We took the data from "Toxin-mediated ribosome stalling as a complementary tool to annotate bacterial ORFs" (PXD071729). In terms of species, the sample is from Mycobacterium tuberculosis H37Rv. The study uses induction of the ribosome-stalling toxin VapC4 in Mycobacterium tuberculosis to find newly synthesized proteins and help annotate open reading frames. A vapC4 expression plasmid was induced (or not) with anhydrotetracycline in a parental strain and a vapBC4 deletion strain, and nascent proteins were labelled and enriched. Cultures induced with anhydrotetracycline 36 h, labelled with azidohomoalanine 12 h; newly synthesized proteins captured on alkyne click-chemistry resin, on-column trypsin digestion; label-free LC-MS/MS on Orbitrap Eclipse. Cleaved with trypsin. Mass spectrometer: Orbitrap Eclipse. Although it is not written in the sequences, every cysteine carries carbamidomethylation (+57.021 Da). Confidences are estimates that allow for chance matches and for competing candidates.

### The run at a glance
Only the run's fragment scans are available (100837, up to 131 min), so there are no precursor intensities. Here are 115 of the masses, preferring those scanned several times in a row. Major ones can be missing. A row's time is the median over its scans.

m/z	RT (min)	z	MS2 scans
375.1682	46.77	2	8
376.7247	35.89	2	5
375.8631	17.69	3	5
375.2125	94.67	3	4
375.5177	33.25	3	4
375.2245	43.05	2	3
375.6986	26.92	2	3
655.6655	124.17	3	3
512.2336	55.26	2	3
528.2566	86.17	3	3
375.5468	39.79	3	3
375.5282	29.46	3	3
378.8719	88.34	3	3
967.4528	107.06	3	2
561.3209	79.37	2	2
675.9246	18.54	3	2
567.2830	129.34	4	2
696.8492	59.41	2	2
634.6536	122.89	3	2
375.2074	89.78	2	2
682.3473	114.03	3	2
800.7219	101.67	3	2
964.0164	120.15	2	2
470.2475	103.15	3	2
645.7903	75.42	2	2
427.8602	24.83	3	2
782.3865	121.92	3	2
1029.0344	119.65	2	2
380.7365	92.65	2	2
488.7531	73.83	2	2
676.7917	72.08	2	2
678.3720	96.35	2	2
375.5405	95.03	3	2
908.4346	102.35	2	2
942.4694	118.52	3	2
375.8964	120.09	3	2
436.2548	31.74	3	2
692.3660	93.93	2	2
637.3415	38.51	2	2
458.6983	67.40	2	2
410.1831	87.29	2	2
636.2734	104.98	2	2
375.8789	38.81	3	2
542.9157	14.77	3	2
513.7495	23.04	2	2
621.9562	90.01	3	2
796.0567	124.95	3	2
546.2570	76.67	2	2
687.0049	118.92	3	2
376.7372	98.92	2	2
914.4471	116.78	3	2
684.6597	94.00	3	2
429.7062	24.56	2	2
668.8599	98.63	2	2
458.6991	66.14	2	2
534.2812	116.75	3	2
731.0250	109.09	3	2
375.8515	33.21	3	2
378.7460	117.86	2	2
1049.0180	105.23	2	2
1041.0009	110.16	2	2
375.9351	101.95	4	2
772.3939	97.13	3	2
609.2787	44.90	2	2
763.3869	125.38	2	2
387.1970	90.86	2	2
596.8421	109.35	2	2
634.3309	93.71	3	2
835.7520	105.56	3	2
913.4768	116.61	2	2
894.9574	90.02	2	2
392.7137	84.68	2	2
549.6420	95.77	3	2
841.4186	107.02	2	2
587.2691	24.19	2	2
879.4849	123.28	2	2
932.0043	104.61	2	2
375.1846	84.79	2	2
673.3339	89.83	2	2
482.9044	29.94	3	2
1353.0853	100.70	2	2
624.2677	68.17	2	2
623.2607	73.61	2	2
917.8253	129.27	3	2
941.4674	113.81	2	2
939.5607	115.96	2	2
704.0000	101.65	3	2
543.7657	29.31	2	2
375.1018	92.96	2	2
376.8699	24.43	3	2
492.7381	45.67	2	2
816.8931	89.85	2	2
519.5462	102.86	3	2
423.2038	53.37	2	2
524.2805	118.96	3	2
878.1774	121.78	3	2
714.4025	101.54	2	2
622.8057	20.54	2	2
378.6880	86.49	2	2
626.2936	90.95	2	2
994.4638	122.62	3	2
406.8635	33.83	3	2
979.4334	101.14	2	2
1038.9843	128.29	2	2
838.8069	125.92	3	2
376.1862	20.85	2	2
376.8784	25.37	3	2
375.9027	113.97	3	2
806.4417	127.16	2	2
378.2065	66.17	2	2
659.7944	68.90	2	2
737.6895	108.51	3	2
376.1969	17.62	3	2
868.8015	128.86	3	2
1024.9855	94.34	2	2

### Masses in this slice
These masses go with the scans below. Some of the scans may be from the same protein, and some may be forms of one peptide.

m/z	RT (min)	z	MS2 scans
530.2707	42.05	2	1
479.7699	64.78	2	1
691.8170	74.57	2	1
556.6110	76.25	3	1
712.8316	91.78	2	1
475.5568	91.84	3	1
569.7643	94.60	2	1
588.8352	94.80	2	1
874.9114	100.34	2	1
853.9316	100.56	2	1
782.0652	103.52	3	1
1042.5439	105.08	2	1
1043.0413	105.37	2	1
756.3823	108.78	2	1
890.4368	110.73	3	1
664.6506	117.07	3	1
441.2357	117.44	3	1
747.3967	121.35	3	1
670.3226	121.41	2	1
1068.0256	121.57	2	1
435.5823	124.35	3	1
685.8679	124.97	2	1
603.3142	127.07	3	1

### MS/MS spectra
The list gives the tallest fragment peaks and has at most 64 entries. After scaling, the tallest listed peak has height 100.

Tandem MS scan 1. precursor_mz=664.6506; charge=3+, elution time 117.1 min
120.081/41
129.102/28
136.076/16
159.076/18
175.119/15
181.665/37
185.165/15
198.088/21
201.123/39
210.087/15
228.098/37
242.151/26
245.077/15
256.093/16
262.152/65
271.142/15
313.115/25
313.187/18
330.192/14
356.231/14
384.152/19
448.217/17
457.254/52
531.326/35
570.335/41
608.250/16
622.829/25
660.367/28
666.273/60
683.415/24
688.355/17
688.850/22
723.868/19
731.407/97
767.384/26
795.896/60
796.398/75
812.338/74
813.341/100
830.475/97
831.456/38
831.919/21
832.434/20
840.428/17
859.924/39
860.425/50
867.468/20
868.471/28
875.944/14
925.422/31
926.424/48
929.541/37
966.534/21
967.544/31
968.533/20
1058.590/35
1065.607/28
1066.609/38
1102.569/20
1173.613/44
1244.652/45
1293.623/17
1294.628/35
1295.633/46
Identified fragments: 531.33: y4, 660.37: y5 +E, 731.41: y6 +A, 830.48: y7 +V, 929.54: y8 +V, 1058.59: y9 +E, 1173.61: y10 +D, 1244.65: y11 +A, 622.83: y11^2+, 688.36: y12^2+ +M, 723.87: y13^2+ +A, 767.38: y14^2+ +S, 795.90: y15^2+ +G, 859.92: y17^2+ +GA, 129.10: y1-H2O, 256.09: b3-H2O, 313.12: b4-H2O, 384.15: b5-H2O, 796.40: y15^2+ isotope, 860.43: y17^2+ isotope
Assignment: DGTGAGSAMADEVVAEIRDK [0.99]
Source protein: Putative short-chain type dehydrogenase/reductase Rv0148 (Rv0148, P96825)
Further peaks fit a co-eluting peptide: AGLAAGQKPTAVIFGCADSR/3 at m/z 664.01, with 175.12: y1, 242.15: b3, 262.15: y2, 313.19: b4, 448.22: y4, 608.25: y5, 812.34: y7, 925.42: y8, 966.53: b11, 1065.61: b12, 1293.62: y12

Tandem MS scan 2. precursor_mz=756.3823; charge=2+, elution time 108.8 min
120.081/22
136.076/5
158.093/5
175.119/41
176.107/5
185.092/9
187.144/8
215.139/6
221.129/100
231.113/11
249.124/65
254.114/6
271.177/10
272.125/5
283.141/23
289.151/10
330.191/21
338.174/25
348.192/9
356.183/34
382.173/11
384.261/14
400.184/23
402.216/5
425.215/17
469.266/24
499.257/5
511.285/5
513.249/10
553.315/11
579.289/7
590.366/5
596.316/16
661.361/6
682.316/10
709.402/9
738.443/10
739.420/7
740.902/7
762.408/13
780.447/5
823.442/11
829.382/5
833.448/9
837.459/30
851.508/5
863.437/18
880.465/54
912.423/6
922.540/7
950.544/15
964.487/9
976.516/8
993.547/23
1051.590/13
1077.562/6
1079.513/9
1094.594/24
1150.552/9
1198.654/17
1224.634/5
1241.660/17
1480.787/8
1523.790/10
Identified fragments: 175.12: y1 +R, 661.36: y6, 762.41: y7 +T, 833.45: y8 +A, 964.49: y9 +M, 1079.51: y10 +D, 1150.55: y11 +A, 249.12: b2 +FT, 158.09: y1-NH3, 231.11: b2-H2O, 221.13: a2, 120.08: immonium F
Assignment: FTLADMATGLQTSR [0.99]
Source protein: Probable acyl-CoA dehydrogenase FadE9 (fadE9, I6Y4R2)

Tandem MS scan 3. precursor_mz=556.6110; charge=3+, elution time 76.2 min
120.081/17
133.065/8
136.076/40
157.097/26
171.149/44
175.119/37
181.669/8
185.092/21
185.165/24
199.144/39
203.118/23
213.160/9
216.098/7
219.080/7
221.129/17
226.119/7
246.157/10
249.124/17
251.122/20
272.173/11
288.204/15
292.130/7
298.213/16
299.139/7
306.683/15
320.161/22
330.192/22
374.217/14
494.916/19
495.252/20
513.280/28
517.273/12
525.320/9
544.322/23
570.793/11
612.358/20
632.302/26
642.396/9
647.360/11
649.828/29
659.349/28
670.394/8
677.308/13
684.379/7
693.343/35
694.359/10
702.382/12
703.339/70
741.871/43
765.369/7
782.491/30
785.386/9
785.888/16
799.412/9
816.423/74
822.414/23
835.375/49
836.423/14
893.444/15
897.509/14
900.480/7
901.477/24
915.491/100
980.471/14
Identified fragments: -
Assignment: no peptide assigned
Some peaks fit a peptide that may have been co-isolated: AGYYDGIGAAR/2 at m/z 557.27, with 175.12: y1, 246.16: y2, 292.13: b3, 374.22: y4, 544.32: y6, 659.35: y7, 822.41: y8

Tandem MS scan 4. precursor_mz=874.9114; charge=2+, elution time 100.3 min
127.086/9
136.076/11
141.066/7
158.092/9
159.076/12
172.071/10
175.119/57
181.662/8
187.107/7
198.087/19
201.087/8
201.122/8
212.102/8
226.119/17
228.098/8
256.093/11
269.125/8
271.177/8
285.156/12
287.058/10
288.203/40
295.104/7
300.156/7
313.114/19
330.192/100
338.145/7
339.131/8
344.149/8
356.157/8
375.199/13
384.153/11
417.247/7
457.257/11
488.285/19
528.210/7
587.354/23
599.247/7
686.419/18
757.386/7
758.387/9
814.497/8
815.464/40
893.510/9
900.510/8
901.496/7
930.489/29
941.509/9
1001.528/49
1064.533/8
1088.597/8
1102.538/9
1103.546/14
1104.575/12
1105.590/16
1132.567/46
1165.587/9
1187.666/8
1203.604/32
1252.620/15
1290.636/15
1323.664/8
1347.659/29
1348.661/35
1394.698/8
Compared with scan 1, this peptide measures about 243.12 Da lighter. Moved by the same mass: that scan's y4 to 288.20 (y2 here), y5 to 417.25 (y3 here), y6 to 488.29 (y4 here), y7 to 587.35 (y5 here), y8 to 686.42 (y6 here).
Identified fragments: 175.12: y1 +R, 288.20: y2 +I, 417.25: y3 +E, 488.29: y4 +A, 587.35: y5 +V, 686.42: y6 +V, 815.46: y7 +E, 930.49: y8 +D, 1001.53: y9 +A, 1132.57: y10 +M, 1203.60: y11 +A, 1290.64: y12 +S, 1347.66: y13 +G, 158.09: y1-NH3, 271.18: y2-NH3, 256.09: b3-H2O, 313.11: b4-H2O, 384.15: b5-H2O, 528.21: b7-H2O, 599.25: b8-H2O, 141.07: int(GT-H2O), 159.08: int(GT), 201.09: int(AE), 300.16: int(VAE), 1348.66: y13 isotope
Assignment: DGTGAGSAMADEVVAEIR [0.99]
Source protein: Putative short-chain type dehydrogenase/reductase Rv0148 (Rv0148, P96825)

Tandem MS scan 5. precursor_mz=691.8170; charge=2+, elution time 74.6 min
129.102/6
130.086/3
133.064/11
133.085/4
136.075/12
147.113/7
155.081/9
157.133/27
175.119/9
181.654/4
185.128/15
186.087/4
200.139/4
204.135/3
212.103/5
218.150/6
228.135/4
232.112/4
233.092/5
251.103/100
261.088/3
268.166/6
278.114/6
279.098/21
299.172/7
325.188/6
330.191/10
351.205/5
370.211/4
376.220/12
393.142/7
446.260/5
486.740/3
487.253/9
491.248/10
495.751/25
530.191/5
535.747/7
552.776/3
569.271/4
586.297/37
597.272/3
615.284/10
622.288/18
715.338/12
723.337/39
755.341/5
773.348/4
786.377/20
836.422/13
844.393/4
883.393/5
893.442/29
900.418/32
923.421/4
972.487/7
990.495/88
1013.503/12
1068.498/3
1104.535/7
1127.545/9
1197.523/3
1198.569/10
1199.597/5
Identified fragments: 147.11: y1 +K, 218.15: y2 +A, 376.22: y4 +SA, 491.25: y5 +D, 622.29: y6 +M, 723.34: y7 +T, 836.42: y8 +L, 893.44: y9 +G, 990.50: y10 +P, 495.75: y10^2+, 1104.54: y11 +N, 552.78: y11^2+, 279.10: b2 +DY, 393.14: b3 +N, 129.10: y1-H2O, 130.09: y1-NH3, 200.14: y2-H2O, 972.49: y10-H2O, 261.09: b2-H2O, 530.19: b5-NH3, 251.10: a2, 155.08: int(PG), 212.10: int(NP), 268.17: int(PGL), 278.11: int(YN), 615.28: int(PGLTMD), 136.08: immonium Y
Assignment: DYNPGLTMDSAAK [0.99]
Source protein: Conserved protein (Rv1810, O07222)
Further peaks fit a co-eluting peptide: ALANLNAEPNAER/2 at m/z 691.86, with 175.12: y1, 185.13: b2, 370.21: b4, 586.30: y5, 715.34: y6, 786.38: y7, 900.42: y8, 1013.50: y9, 1127.55: y10

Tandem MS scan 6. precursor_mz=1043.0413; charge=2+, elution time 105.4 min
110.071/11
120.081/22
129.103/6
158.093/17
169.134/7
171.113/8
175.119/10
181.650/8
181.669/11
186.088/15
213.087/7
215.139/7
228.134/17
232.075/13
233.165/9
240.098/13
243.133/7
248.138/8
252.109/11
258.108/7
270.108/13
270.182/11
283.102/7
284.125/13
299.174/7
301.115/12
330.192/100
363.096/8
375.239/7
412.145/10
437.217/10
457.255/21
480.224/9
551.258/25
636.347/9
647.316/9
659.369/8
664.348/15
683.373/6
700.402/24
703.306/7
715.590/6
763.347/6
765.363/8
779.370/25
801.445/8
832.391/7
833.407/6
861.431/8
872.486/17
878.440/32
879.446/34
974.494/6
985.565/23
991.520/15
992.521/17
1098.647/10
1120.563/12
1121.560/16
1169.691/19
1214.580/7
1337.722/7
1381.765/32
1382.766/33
Identified fragments: 175.12: y1 +R, 375.24: y3 +TV, 700.40: y6 +PVE, 801.45: y7 +T, 872.49: y8 +A, 985.57: y9 +L, 1098.65: y10 +I, 1169.69: y11 +A, 1381.77: y13 +PD, 171.11: b2 +IG, 270.18: b3 +V, 703.31: b7, 158.09: y1-NH3, 683.37: y6-NH3, 228.13: int(GVA), 284.13: int(PDA), 363.10: int(CSD), 1382.77: y13 isotope
Assignment: IGVACSDPDAILATPVETVR via the M+1 peak [0.99]
Source protein: Putative pre-16S rRNA nuclease (Rv2554c, P9WGV7)

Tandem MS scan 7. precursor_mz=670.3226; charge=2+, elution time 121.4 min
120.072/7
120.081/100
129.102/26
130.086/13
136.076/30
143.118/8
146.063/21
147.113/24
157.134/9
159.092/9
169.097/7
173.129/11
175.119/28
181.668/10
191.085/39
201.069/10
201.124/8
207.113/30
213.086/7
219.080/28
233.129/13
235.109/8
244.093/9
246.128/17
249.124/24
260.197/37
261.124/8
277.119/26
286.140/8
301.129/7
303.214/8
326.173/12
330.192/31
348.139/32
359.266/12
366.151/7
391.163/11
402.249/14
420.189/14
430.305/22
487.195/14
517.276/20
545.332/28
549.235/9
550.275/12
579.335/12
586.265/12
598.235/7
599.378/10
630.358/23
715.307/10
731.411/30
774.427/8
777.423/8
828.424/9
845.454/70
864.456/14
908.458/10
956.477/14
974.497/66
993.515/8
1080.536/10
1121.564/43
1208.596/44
Identified fragments: 147.11: y1 +K, 260.20: y2 +L, 359.27: y3 +V, 430.31: y4 +A, 545.33: y5 +D, 731.41: y6 +W, 845.45: y7 +N, 974.50: y8 +E, 1121.56: y9 +F, 1208.60: y10 +S, 219.08: b2 +MS, 366.15: b3 +F, 129.10: y1-H2O, 130.09: y1-NH3, 828.42: y7-NH3, 956.48: y8-H2O, 201.07: b2-H2O, 348.14: b3-H2O, 191.09: a2, 207.11: int(SF-CO), 235.11: int(SF), 244.09: int(EN), 249.12: int(FE-CO), 277.12: int(FE), 286.14: int(DAV), 301.13: int(NW), 391.16: int(FEN), 487.20: int(NWDA), 120.08: immonium F, 159.09: immonium W
Assignment: MSFENWDAVLK [0.99]
Source protein: Putative short-chain type dehydrogenase/reductase Rv0148 (Rv0148, P96825)

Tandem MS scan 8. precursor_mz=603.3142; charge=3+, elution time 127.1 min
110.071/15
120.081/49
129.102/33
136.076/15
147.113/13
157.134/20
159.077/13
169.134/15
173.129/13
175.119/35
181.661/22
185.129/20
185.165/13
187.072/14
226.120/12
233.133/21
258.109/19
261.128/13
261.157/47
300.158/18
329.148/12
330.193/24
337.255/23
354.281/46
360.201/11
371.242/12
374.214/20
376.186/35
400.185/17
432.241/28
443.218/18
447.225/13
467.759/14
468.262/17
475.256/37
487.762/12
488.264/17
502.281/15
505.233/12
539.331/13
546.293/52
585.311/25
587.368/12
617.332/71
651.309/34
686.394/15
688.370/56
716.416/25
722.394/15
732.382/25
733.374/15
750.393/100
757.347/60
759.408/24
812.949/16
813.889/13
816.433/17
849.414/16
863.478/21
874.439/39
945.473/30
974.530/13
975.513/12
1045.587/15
Identified fragments: 147.11: y1 +K, 261.16: y2 +N, 376.19: y3 +D, 546.29: y5 +AV, 617.33: y6 +A, 688.37: y7 +A, 759.41: y8 +A, 874.44: y9 +D, 945.47: y10 +A, 261.13: b2 +M[+15.9949]I, 374.21: b3 +L, 750.39: b7, 863.48: b8 +L, 129.10: y1-H2O, 585.31: b6-H2O, 686.39: b7-CH4SO, 732.38: b7-H2O, 233.13: a2, 722.39: a7, 157.13: int(LA-CO), 159.08: int(TG), 185.13: int(LA), 187.07: int(AD), 258.11: int(ADA), 300.16: int(LAD), 329.15: int(VDN), 400.19: int(AVDN), 447.23: int(FLAD), 120.08: immonium F
Assignment: M[+15.9949]ILTGAFLADAAAAVDNK [0.99]
Source protein: Conserved protein (Rv3747, O69714)

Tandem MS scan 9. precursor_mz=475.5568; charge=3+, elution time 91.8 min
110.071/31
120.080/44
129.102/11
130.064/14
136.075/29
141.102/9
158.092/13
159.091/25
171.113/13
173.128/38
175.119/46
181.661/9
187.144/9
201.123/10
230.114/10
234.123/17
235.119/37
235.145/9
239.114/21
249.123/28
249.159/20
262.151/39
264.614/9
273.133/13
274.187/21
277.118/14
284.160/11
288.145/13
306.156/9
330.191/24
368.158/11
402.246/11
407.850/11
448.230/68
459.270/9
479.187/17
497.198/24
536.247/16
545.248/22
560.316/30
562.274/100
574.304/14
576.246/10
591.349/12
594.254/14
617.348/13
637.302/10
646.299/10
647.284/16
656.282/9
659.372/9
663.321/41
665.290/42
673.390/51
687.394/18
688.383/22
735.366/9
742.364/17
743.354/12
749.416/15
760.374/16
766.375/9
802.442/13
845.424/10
Identified fragments: 175.12: y1 +R, 262.15: y2 +S, 448.23: y3 +W, 562.27: y4 +N, 663.32: y5 +T, 760.37: y6 +P, 306.16: b3 +APH, 536.25: b5 +TE, 665.29: b6 +E, 158.09: y1-NH3, 545.25: y4-NH3, 646.30: y5-NH3, 742.36: y6-H2O, 743.35: y6-NH3, 288.15: b3-H2O, 647.28: b6-H2O, 141.10: a2, 235.12: int(PH), 239.11: int(HT), 368.16: int(HTE), 497.20: int(HTEE), 594.25: int(PHTEE), 110.07: immonium H, 159.09: immonium W
Assignment: APHTEEPTNWSR [0.99]
Source protein: RNA polymerase-binding transcription factor CarD (carD, P9WJG3)

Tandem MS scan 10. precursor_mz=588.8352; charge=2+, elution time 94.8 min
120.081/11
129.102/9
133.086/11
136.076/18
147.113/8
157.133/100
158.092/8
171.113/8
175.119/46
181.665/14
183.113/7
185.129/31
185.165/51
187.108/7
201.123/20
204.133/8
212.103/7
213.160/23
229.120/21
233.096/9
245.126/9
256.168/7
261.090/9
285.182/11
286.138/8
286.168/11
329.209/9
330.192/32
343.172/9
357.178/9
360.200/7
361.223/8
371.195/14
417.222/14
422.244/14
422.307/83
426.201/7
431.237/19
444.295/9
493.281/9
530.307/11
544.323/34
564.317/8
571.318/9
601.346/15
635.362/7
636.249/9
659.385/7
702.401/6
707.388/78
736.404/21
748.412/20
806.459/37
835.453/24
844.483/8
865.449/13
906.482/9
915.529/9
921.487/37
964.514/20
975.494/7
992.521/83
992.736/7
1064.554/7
Identified fragments: 147.11: y1 +K, 204.13: y2 +G, 422.24: y4 +FA, 493.28: y5 +A, 564.32: y6 +A, 635.36: y7 +A, 736.40: y8 +T, 865.45: y9 +E, 964.51: y10 +V, 213.16: b2 +VI, 129.10: y1-H2O, 187.11: y2-NH3, 530.31: y11-H2O^2+, 185.17: a2, 120.08: immonium F
Assignment: VIVETAAAFAGK [0.99]
Source protein: Probable acyl-CoA dehydrogenase FadE9 (fadE9, I6Y4R2)
Further peaks fit a co-eluting peptide: AIADVYLANAR/2 at m/z 588.82, with 175.12: y1, 185.13: b2, 256.17: b3, 360.20: y3, 371.20: b4, 431.24: y4, 544.32: y5, 707.39: y6, 806.46: y7, 921.49: y8, 992.52: y9

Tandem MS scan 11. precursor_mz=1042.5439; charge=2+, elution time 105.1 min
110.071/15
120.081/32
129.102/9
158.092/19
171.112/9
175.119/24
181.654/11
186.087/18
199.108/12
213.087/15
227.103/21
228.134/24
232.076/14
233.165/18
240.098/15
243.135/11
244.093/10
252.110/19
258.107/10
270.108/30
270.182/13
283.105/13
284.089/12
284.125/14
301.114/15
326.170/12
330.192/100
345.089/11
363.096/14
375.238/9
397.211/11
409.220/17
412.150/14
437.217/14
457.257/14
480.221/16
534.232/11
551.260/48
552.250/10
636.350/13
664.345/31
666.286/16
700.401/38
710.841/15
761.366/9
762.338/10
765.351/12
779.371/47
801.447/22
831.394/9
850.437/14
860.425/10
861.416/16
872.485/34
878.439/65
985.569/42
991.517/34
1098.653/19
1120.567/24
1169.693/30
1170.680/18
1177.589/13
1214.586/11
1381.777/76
Identified fragments: 175.12: y1 +R, 375.24: y3 +TV, 700.40: y6 +PVE, 801.45: y7 +T, 872.49: y8 +A, 985.57: y9 +L, 1098.65: y10 +I, 1169.69: y11 +A, 1381.78: y13 +PD, 171.11: b2 +IG, 270.18: b3 +V, 158.09: y1-NH3, 228.13: int(GVA), 284.13: int(PDA), 326.17: int(PVE), 345.09: int(CSD-H2O), 363.10: int(CSD), 397.21: int(PDAI)
Assignment: IGVACSDPDAILATPVETVR [0.99]
Source protein: Putative pre-16S rRNA nuclease (Rv2554c, P9WGV7)

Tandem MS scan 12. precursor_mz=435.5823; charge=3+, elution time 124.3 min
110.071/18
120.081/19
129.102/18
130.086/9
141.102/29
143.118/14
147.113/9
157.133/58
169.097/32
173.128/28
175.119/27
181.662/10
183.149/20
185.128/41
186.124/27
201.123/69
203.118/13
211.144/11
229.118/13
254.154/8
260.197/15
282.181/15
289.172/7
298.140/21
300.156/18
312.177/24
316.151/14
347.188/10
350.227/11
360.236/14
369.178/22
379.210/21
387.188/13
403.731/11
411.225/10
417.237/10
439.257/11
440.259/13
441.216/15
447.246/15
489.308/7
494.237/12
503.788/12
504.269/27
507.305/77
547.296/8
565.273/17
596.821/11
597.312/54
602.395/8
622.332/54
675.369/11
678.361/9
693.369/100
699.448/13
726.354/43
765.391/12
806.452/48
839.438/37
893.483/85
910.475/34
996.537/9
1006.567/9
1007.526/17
Identified fragments: 175.12: y1 +R, 312.18: y2 +H, 441.22: y3 +E, 597.31: y5 +GV, 726.35: y6 +E, 839.44: y7 +L, 910.48: y8 +A, 1007.53: y9 +P, 504.27: y9^2+, 185.13: b2 +IA, 157.13: a2, 282.18: int(ALP), 300.16: int(LEG), 411.23: int(PALE), 110.07: immonium H
Assignment: IALPALEGVEHR [0.99]
Source protein: Possible epoxide hydrolase EphF (Epoxide hydratase) (Arene-oxide hydratase) (ephF, P96811)

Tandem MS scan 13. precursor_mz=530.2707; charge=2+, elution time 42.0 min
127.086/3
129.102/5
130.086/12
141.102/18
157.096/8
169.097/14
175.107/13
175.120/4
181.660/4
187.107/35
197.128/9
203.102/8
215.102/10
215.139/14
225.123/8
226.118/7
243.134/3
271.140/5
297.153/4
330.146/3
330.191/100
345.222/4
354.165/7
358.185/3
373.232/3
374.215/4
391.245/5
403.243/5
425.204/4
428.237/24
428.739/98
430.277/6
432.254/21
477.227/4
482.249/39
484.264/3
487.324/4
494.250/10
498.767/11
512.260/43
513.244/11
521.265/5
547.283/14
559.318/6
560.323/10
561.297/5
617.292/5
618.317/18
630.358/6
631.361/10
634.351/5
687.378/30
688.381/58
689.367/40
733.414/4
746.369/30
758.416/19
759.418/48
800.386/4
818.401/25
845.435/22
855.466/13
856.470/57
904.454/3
Identified fragments: 432.25: y4, 561.30: y5 +E, 746.37: y7 +GQ, 845.44: y8 +V, 215.10: b2 +DV, 129.10: y1-H2O, 130.09: y1-NH3, 187.11: a2, 521.27: p-H2O^2+
Assignment: DVVGQEGLDK [0.90]
Source protein: RNA polymerase-binding transcription factor CarD (carD, P9WJG3)
Further peaks fit a co-eluting peptide: ELEAADSGIR/2 at m/z 530.77, with 175.12: y1, 243.13: b2, 345.22: y3, 547.28: y5, 618.32: y6, 818.40: y8

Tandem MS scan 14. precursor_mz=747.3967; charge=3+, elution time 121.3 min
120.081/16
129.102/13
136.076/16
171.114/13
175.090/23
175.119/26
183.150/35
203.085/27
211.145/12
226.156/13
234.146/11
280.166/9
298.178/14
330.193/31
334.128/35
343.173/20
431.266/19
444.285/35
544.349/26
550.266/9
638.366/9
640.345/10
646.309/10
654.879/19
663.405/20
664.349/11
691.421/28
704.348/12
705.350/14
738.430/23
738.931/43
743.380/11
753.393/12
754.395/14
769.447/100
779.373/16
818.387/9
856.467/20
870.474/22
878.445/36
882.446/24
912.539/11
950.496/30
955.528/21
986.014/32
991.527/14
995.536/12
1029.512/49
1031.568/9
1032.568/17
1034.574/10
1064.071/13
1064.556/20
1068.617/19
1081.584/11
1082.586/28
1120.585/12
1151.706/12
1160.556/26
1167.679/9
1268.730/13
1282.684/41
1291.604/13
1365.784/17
Identified fragments: 175.12: y1 +R, 663.41: y12^2+, 769.45: y14^2+ +PD, 870.47: y16^2+ +SD, 950.50: y17^2+ +C, 986.01: y18^2+ +A, 1064.07: y20^2+ +GV, 171.11: b2 +IG, 280.17: int(TPV-H2O), 298.18: int(TPV)
Assignment: IGVACSDPDAILATPVETVRR [0.90]
Source protein: Putative pre-16S rRNA nuclease (Rv2554c, P9WGV7)
Further peaks fit a co-eluting peptide: MAMMFEDGHPLSK/2 at m/z 747.33, with 203.09: b2, 234.15: y2, 334.13: b3, 444.29: y4, 638.37: y6, 753.39: y7, 882.45: y8, 1029.51: y9, 1160.56: y10

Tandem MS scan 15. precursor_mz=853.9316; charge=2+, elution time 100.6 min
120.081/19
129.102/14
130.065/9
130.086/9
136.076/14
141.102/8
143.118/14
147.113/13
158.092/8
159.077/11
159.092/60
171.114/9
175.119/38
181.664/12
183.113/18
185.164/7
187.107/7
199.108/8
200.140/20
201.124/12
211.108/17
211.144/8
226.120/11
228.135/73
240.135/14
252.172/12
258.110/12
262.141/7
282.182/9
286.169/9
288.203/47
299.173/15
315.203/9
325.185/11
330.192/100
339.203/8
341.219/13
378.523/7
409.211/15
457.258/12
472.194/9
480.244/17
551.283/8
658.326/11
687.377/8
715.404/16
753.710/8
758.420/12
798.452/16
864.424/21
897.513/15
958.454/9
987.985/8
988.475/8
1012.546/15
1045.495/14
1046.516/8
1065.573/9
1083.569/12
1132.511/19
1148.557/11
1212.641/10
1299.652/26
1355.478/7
Identified fragments: 147.11: y1 +K, 262.14: y2 +D, 409.21: y3 +F, 480.24: y4 +A, 551.28: y5 +A, 864.42: y9, 228.14: b2 +LN, 341.22: b3 +I, 129.10: y1-H2O, 130.09: y1-NH3, 211.11: b2-NH3, 200.14: a2, 299.17: int(NIA), 120.08: immonium F
Assignment: LNIAACSLGGAQAAFDK [0.99]
Source protein: Probable acyl-CoA dehydrogenase FadE9 (fadE9, I6Y4R2)

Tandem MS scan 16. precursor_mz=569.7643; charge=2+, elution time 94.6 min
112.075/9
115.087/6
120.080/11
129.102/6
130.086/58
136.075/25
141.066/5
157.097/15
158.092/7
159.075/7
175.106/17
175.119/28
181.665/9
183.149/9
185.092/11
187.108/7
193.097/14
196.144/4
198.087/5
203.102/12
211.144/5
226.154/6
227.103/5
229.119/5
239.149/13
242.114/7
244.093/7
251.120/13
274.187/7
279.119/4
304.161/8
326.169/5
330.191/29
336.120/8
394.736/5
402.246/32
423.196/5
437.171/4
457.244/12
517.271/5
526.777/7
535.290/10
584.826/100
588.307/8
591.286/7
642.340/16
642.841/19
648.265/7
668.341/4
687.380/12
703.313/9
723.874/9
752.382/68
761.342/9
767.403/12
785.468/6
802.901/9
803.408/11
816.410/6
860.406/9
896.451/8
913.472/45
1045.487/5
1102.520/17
Identified fragments: 175.12: y1 +R, 304.16: y2 +E, 648.27: y5 +NDD, 761.34: y6 +L, 860.41: y7 +V, 279.12: b2 +MF, 158.09: y1-NH3, 703.31: b6-NH3, 251.12: a2, 120.08: immonium F
Assignment: MFVLNDDER [0.90]
Source protein: Probable acyl-CoA dehydrogenase FadE9 (fadE9, I6Y4R2)
Further peaks fit a co-eluting peptide: TTGYDVRPEVADQVR/3 at m/z 569.29, with 203.10: b2, 274.19: y2, 402.25: y3, 517.27: y4, 588.31: y5, 687.38: y6, 913.47: y8

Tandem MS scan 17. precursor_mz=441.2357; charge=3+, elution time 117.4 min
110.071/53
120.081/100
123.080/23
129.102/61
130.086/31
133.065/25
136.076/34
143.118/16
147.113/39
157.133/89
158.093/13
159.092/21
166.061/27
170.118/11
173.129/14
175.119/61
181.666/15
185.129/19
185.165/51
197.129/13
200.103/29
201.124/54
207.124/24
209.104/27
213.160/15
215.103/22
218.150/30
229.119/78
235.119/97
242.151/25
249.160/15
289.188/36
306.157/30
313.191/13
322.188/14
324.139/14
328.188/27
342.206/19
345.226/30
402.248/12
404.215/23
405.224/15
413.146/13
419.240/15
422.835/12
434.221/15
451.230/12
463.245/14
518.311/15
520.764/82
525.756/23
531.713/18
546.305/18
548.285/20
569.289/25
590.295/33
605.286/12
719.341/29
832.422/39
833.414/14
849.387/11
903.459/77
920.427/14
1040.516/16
Identified fragments: 147.11: y1 +K, 218.15: y2 +A, 289.19: y3 +A, 404.22: y4 +D, 590.30: y5 +W, 719.34: y6 +E, 832.42: y7 +L, 903.46: y8 +A, 1040.52: y9 +H, 520.76: y9^2+, 569.29: y10^2+ +P, 185.13: b2 +LA, 419.24: b4 +PH, 129.10: y1-H2O, 130.09: y1-NH3, 201.12: y2-NH3, 157.13: a2, 306.16: int(APH), 322.19: int(HAL), 451.23: int(HALE), 548.29: int(PHALE), 110.07: immonium H, 159.09: immonium W
Assignment: LAPHALEWDAAK [0.99]
Source protein: Probable acyl-CoA dehydrogenase FadE9 (fadE9, I6Y4R2)

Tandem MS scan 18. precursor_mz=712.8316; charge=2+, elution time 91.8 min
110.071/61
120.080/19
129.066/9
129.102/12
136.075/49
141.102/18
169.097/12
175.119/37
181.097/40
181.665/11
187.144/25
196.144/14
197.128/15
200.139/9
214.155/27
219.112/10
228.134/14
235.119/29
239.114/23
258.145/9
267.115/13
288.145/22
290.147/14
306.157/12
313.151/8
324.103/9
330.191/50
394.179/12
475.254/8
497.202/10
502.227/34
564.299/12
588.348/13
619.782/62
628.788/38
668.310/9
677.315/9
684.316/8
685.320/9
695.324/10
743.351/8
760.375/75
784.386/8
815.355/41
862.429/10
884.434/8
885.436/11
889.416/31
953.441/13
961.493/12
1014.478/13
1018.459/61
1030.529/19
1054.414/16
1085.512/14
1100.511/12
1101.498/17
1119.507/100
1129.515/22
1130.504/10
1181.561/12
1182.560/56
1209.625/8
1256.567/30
The same neutral mass as scan 9, at another charge and at about the same time. Recurring here: that scan's b3, y1 and y6.
Identified fragments: 175.12: y1 +R, 760.38: y6, 889.42: y7 +E, 1018.46: y8 +E, 1119.51: y9 +T, 1256.57: y10 +H, 628.79: y10^2+, 677.32: y11^2+ +P, 169.10: b2 +AP, 306.16: b3 +H, 743.35: y6-NH3, 1101.50: y9-H2O, 619.78: y10-H2O^2+, 668.31: y11-H2O^2+, 288.15: b3-H2O, 141.10: a2, 235.12: int(PH), 239.11: int(HT), 313.15: int(PTN), 497.20: int(HTEE), 110.07: immonium H
Assignment: APHTEEPTNWSR [0.99]
Source protein: RNA polymerase-binding transcription factor CarD (carD, P9WJG3)

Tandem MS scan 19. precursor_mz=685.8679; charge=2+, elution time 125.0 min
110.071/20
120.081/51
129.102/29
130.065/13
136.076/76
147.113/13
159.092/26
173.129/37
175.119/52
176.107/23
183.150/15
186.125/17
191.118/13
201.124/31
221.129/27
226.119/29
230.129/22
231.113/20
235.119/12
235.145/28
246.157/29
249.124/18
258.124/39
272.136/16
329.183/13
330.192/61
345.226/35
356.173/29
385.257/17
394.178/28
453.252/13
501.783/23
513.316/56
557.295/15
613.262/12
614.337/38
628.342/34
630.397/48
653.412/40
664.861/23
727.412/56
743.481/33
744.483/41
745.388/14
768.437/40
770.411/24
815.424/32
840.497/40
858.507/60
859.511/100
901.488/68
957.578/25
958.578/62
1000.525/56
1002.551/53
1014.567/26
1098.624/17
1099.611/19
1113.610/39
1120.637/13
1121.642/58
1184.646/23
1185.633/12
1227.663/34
Identified fragments: 175.12: y1 +R, 385.26: y3 +PL, 513.32: y5 +GA, 628.34: y6 +D, 727.41: y7 +V, 840.50: y8 +L, 1000.53: y9 +C, 1113.61: y10 +L, 1184.65: y11 +A, 258.12: b2 +WA, 230.13: a2, 226.12: int(GAP), 159.09: immonium W
Assignment: WALCLVDGAPLR [0.99]
Source protein: ESX-5 secretion system protein EccD5 (eccD5, P9WNP9)
Further peaks fit a co-eluting peptide: FTYVDLGSVLVR/2 at m/z 684.88, with 249.12: b2, 630.40: y6, 743.48: y7, 858.51: y8, 957.58: y9, 1120.64: y10

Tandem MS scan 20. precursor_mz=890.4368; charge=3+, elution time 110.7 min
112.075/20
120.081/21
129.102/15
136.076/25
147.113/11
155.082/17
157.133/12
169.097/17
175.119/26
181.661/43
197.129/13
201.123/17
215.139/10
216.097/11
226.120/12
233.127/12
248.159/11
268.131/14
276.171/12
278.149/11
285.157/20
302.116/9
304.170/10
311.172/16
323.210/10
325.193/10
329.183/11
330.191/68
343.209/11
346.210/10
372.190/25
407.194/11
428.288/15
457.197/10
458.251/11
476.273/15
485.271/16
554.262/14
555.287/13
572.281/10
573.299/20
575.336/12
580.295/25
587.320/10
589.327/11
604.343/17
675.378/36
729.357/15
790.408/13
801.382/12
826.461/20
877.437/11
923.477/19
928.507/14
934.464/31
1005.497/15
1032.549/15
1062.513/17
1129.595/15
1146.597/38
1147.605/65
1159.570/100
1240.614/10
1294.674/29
Identified fragments: 175.12: y1 +R, 276.17: y2 +T, 604.34: y6, 675.38: y7 +A, 790.41: y8 +D, 877.44: y9 +S, 934.46: y10 +G, 1005.50: y11 +A, 1062.51: y12 +G, 1159.57: y13 +P, 580.30: y13^2+, 573.30: b6, 587.32: y6-NH3, 329.18: y7-H2O^2+, 555.29: b6-H2O, 826.46: b9-H2O, 157.13: a2, 216.10: int(AGS), 226.12: int(PGA), 136.08: immonium Y
Assignment: LATMGVIASYCLTEPGAGSDAGALSTR [0.90]
Source protein: Probable acyl-CoA dehydrogenase FadE9 (fadE9, I6Y4R2)

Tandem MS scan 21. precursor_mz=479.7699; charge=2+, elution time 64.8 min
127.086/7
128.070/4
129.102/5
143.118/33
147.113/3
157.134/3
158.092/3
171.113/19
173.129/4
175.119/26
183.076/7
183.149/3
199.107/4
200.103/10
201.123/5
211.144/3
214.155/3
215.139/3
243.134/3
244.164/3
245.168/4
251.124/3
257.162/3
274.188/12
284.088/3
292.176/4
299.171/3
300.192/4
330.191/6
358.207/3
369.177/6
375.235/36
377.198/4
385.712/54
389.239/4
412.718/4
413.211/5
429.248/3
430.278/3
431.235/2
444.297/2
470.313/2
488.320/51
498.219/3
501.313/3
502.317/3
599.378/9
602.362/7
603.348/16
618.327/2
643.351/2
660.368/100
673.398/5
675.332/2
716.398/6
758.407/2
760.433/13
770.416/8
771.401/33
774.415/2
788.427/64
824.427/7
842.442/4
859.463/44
Identified fragments: 175.12: y1 +R, 274.19: y2 +V, 375.24: y3 +T, 488.32: y4 +L, 603.35: y5 +D, 660.37: y6 +G, 788.43: y7 +Q, 859.46: y8 +A, 171.11: b2 +VA, 299.17: b3 +Q, 158.09: y1-NH3, 257.16: y2-NH3, 358.21: y3-NH3, 470.31: y4-H2O, 770.42: y7-H2O, 771.40: y7-NH3, 385.71: y7-H2O^2+, 842.44: y8-NH3, 143.12: a2, 173.13: int(TV-CO), 200.10: int(AQ), 201.12: int(TV), 215.14: int(LT)
Assignment: VAQGDLTVR [0.99]
Source protein: RNA polymerase-binding transcription factor CarD (carD, P9WJG3)

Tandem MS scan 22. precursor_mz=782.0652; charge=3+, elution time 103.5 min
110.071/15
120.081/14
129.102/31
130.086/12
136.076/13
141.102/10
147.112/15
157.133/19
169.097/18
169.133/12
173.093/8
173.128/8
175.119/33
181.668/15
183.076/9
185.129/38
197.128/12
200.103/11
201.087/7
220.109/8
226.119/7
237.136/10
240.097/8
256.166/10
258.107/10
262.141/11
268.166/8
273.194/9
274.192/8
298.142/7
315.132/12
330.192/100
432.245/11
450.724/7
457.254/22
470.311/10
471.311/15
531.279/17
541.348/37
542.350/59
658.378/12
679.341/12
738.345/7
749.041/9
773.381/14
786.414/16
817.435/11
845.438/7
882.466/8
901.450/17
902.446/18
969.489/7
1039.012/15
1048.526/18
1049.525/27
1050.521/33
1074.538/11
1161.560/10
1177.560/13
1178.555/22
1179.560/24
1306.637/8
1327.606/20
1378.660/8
Identified fragments: 147.11: y1 +K, 262.14: y2 +D, 432.25: y4 +GL, 845.44: y8, 817.44: y15^2+, 1039.01: y19^2+, 1074.54: y20^2+ +A, 749.04: y21^3+ +P, 197.13: b2 +VP, 268.17: b3 +A, 129.10: y1-H2O, 130.09: y1-NH3, 169.13: a2, 136.08: immonium Y
Assignment: VPAENAEYVGVRDVVGQEGLDK [0.90]
Source protein: RNA polymerase-binding transcription factor CarD (carD, P9WJG3)

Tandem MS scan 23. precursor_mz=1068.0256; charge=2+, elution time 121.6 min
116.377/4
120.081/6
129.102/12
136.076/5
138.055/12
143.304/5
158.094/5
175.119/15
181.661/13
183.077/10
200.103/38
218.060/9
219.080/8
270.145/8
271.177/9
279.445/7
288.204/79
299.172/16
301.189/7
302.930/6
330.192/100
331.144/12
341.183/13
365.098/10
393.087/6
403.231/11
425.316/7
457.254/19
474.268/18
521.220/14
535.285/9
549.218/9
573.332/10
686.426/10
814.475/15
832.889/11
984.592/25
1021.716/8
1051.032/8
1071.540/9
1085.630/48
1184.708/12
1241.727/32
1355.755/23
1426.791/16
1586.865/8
Identified fragments: 175.12: y1 +R, 288.20: y2 +L, 403.23: y3 +D, 474.27: y4 +A, 573.33: y5 +V, 686.43: y6 +L, 814.48: y7 +Q, 984.59: y9 +GL, 1085.63: y10 +T, 1184.71: y11 +V, 1241.73: y12 +G, 1355.76: y13 +N, 1426.79: y14 +A, 219.08: b2 +AM[+15.9949], 549.22: b5 +CGL, 158.09: y1-NH3, 271.18: y2-NH3, 521.22: a5, 218.06: int(CG), 299.17: int(GLQ), 331.14: int(CGL), 365.10: int(M[+15.9949]CG)
Assignment: AM[+15.9949]CGLCANGVTGLQLVADLR [0.99]
Source protein: Conserved protein (Rv1810, O07222)

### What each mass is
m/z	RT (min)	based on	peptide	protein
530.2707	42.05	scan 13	DVVGQEGLDK	carD
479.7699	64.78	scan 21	VAQGDLTVR	carD
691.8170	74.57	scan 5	DYNPGLTMDSAAK	Conserved protein (O07222)
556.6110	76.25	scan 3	not assigned	-
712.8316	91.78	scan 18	APHTEEPTNWSR	carD
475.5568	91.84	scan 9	APHTEEPTNWSR	carD
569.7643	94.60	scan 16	MFVLNDDER	fadE9
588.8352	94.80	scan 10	VIVETAAAFAGK	fadE9
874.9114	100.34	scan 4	DGTGAGSAMADEVVAEIR	Rv0148
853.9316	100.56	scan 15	LNIAACSLGGAQAAFDK	fadE9
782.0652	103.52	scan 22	VPAENAEYVGVRDVVGQEGLDK	carD
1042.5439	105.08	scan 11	IGVACSDPDAILATPVETVR	Rv2554c
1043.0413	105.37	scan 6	IGVACSDPDAILATPVETVR via the M+1 peak	Rv2554c
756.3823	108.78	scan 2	FTLADMATGLQTSR	fadE9
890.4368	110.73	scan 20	LATMGVIASYCLTEPGAGSDAGALSTR	fadE9
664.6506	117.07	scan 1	DGTGAGSAMADEVVAEIRDK	Rv0148
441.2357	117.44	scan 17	LAPHALEWDAAK	fadE9
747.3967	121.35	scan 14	IGVACSDPDAILATPVETVRR	Rv2554c
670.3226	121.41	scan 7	MSFENWDAVLK	Rv0148
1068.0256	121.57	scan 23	AM[+15.9949]CGLCANGVTGLQLVADLR	Conserved protein (O07222)
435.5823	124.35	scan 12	IALPALEGVEHR	ephF
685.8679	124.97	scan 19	WALCLVDGAPLR	eccD5
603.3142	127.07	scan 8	M[+15.9949]ILTGAFLADAAAAVDNK	Conserved protein (O69714)

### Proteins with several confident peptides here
- Scans 1, 4 and 7: 3 peptides of Putative short-chain type dehydrogenase/reductase Rv0148 (Rv0148, P96825). These scans cover residues 43-62 and 111-121 of its 286 residues.
- Scans 2, 10, 15, 16, 17 and 20: 6 peptides of Probable acyl-CoA dehydrogenase FadE9 (fadE9, I6Y4R2). These scans cover residues 1-21, 23-34, 112-138, 248-264 and 287-300 of its 390 residues.
- Scans 5 and 23: 2 peptides of Conserved protein (Rv1810, O07222). These scans cover residues 67-99 of its 118 residues.
- Scans 6, 11 and 14: 2 peptides of Putative pre-16S rRNA nuclease (Rv2554c, P9WGV7). These scans cover residues 34-54 of its 170 residues.
- Scans 9, 13, 18, 21 and 22: 4 peptides of RNA polymerase-binding transcription factor CarD (carD, P9WJG3). These scans cover residues 39-69 and 76-87 of its 162 residues.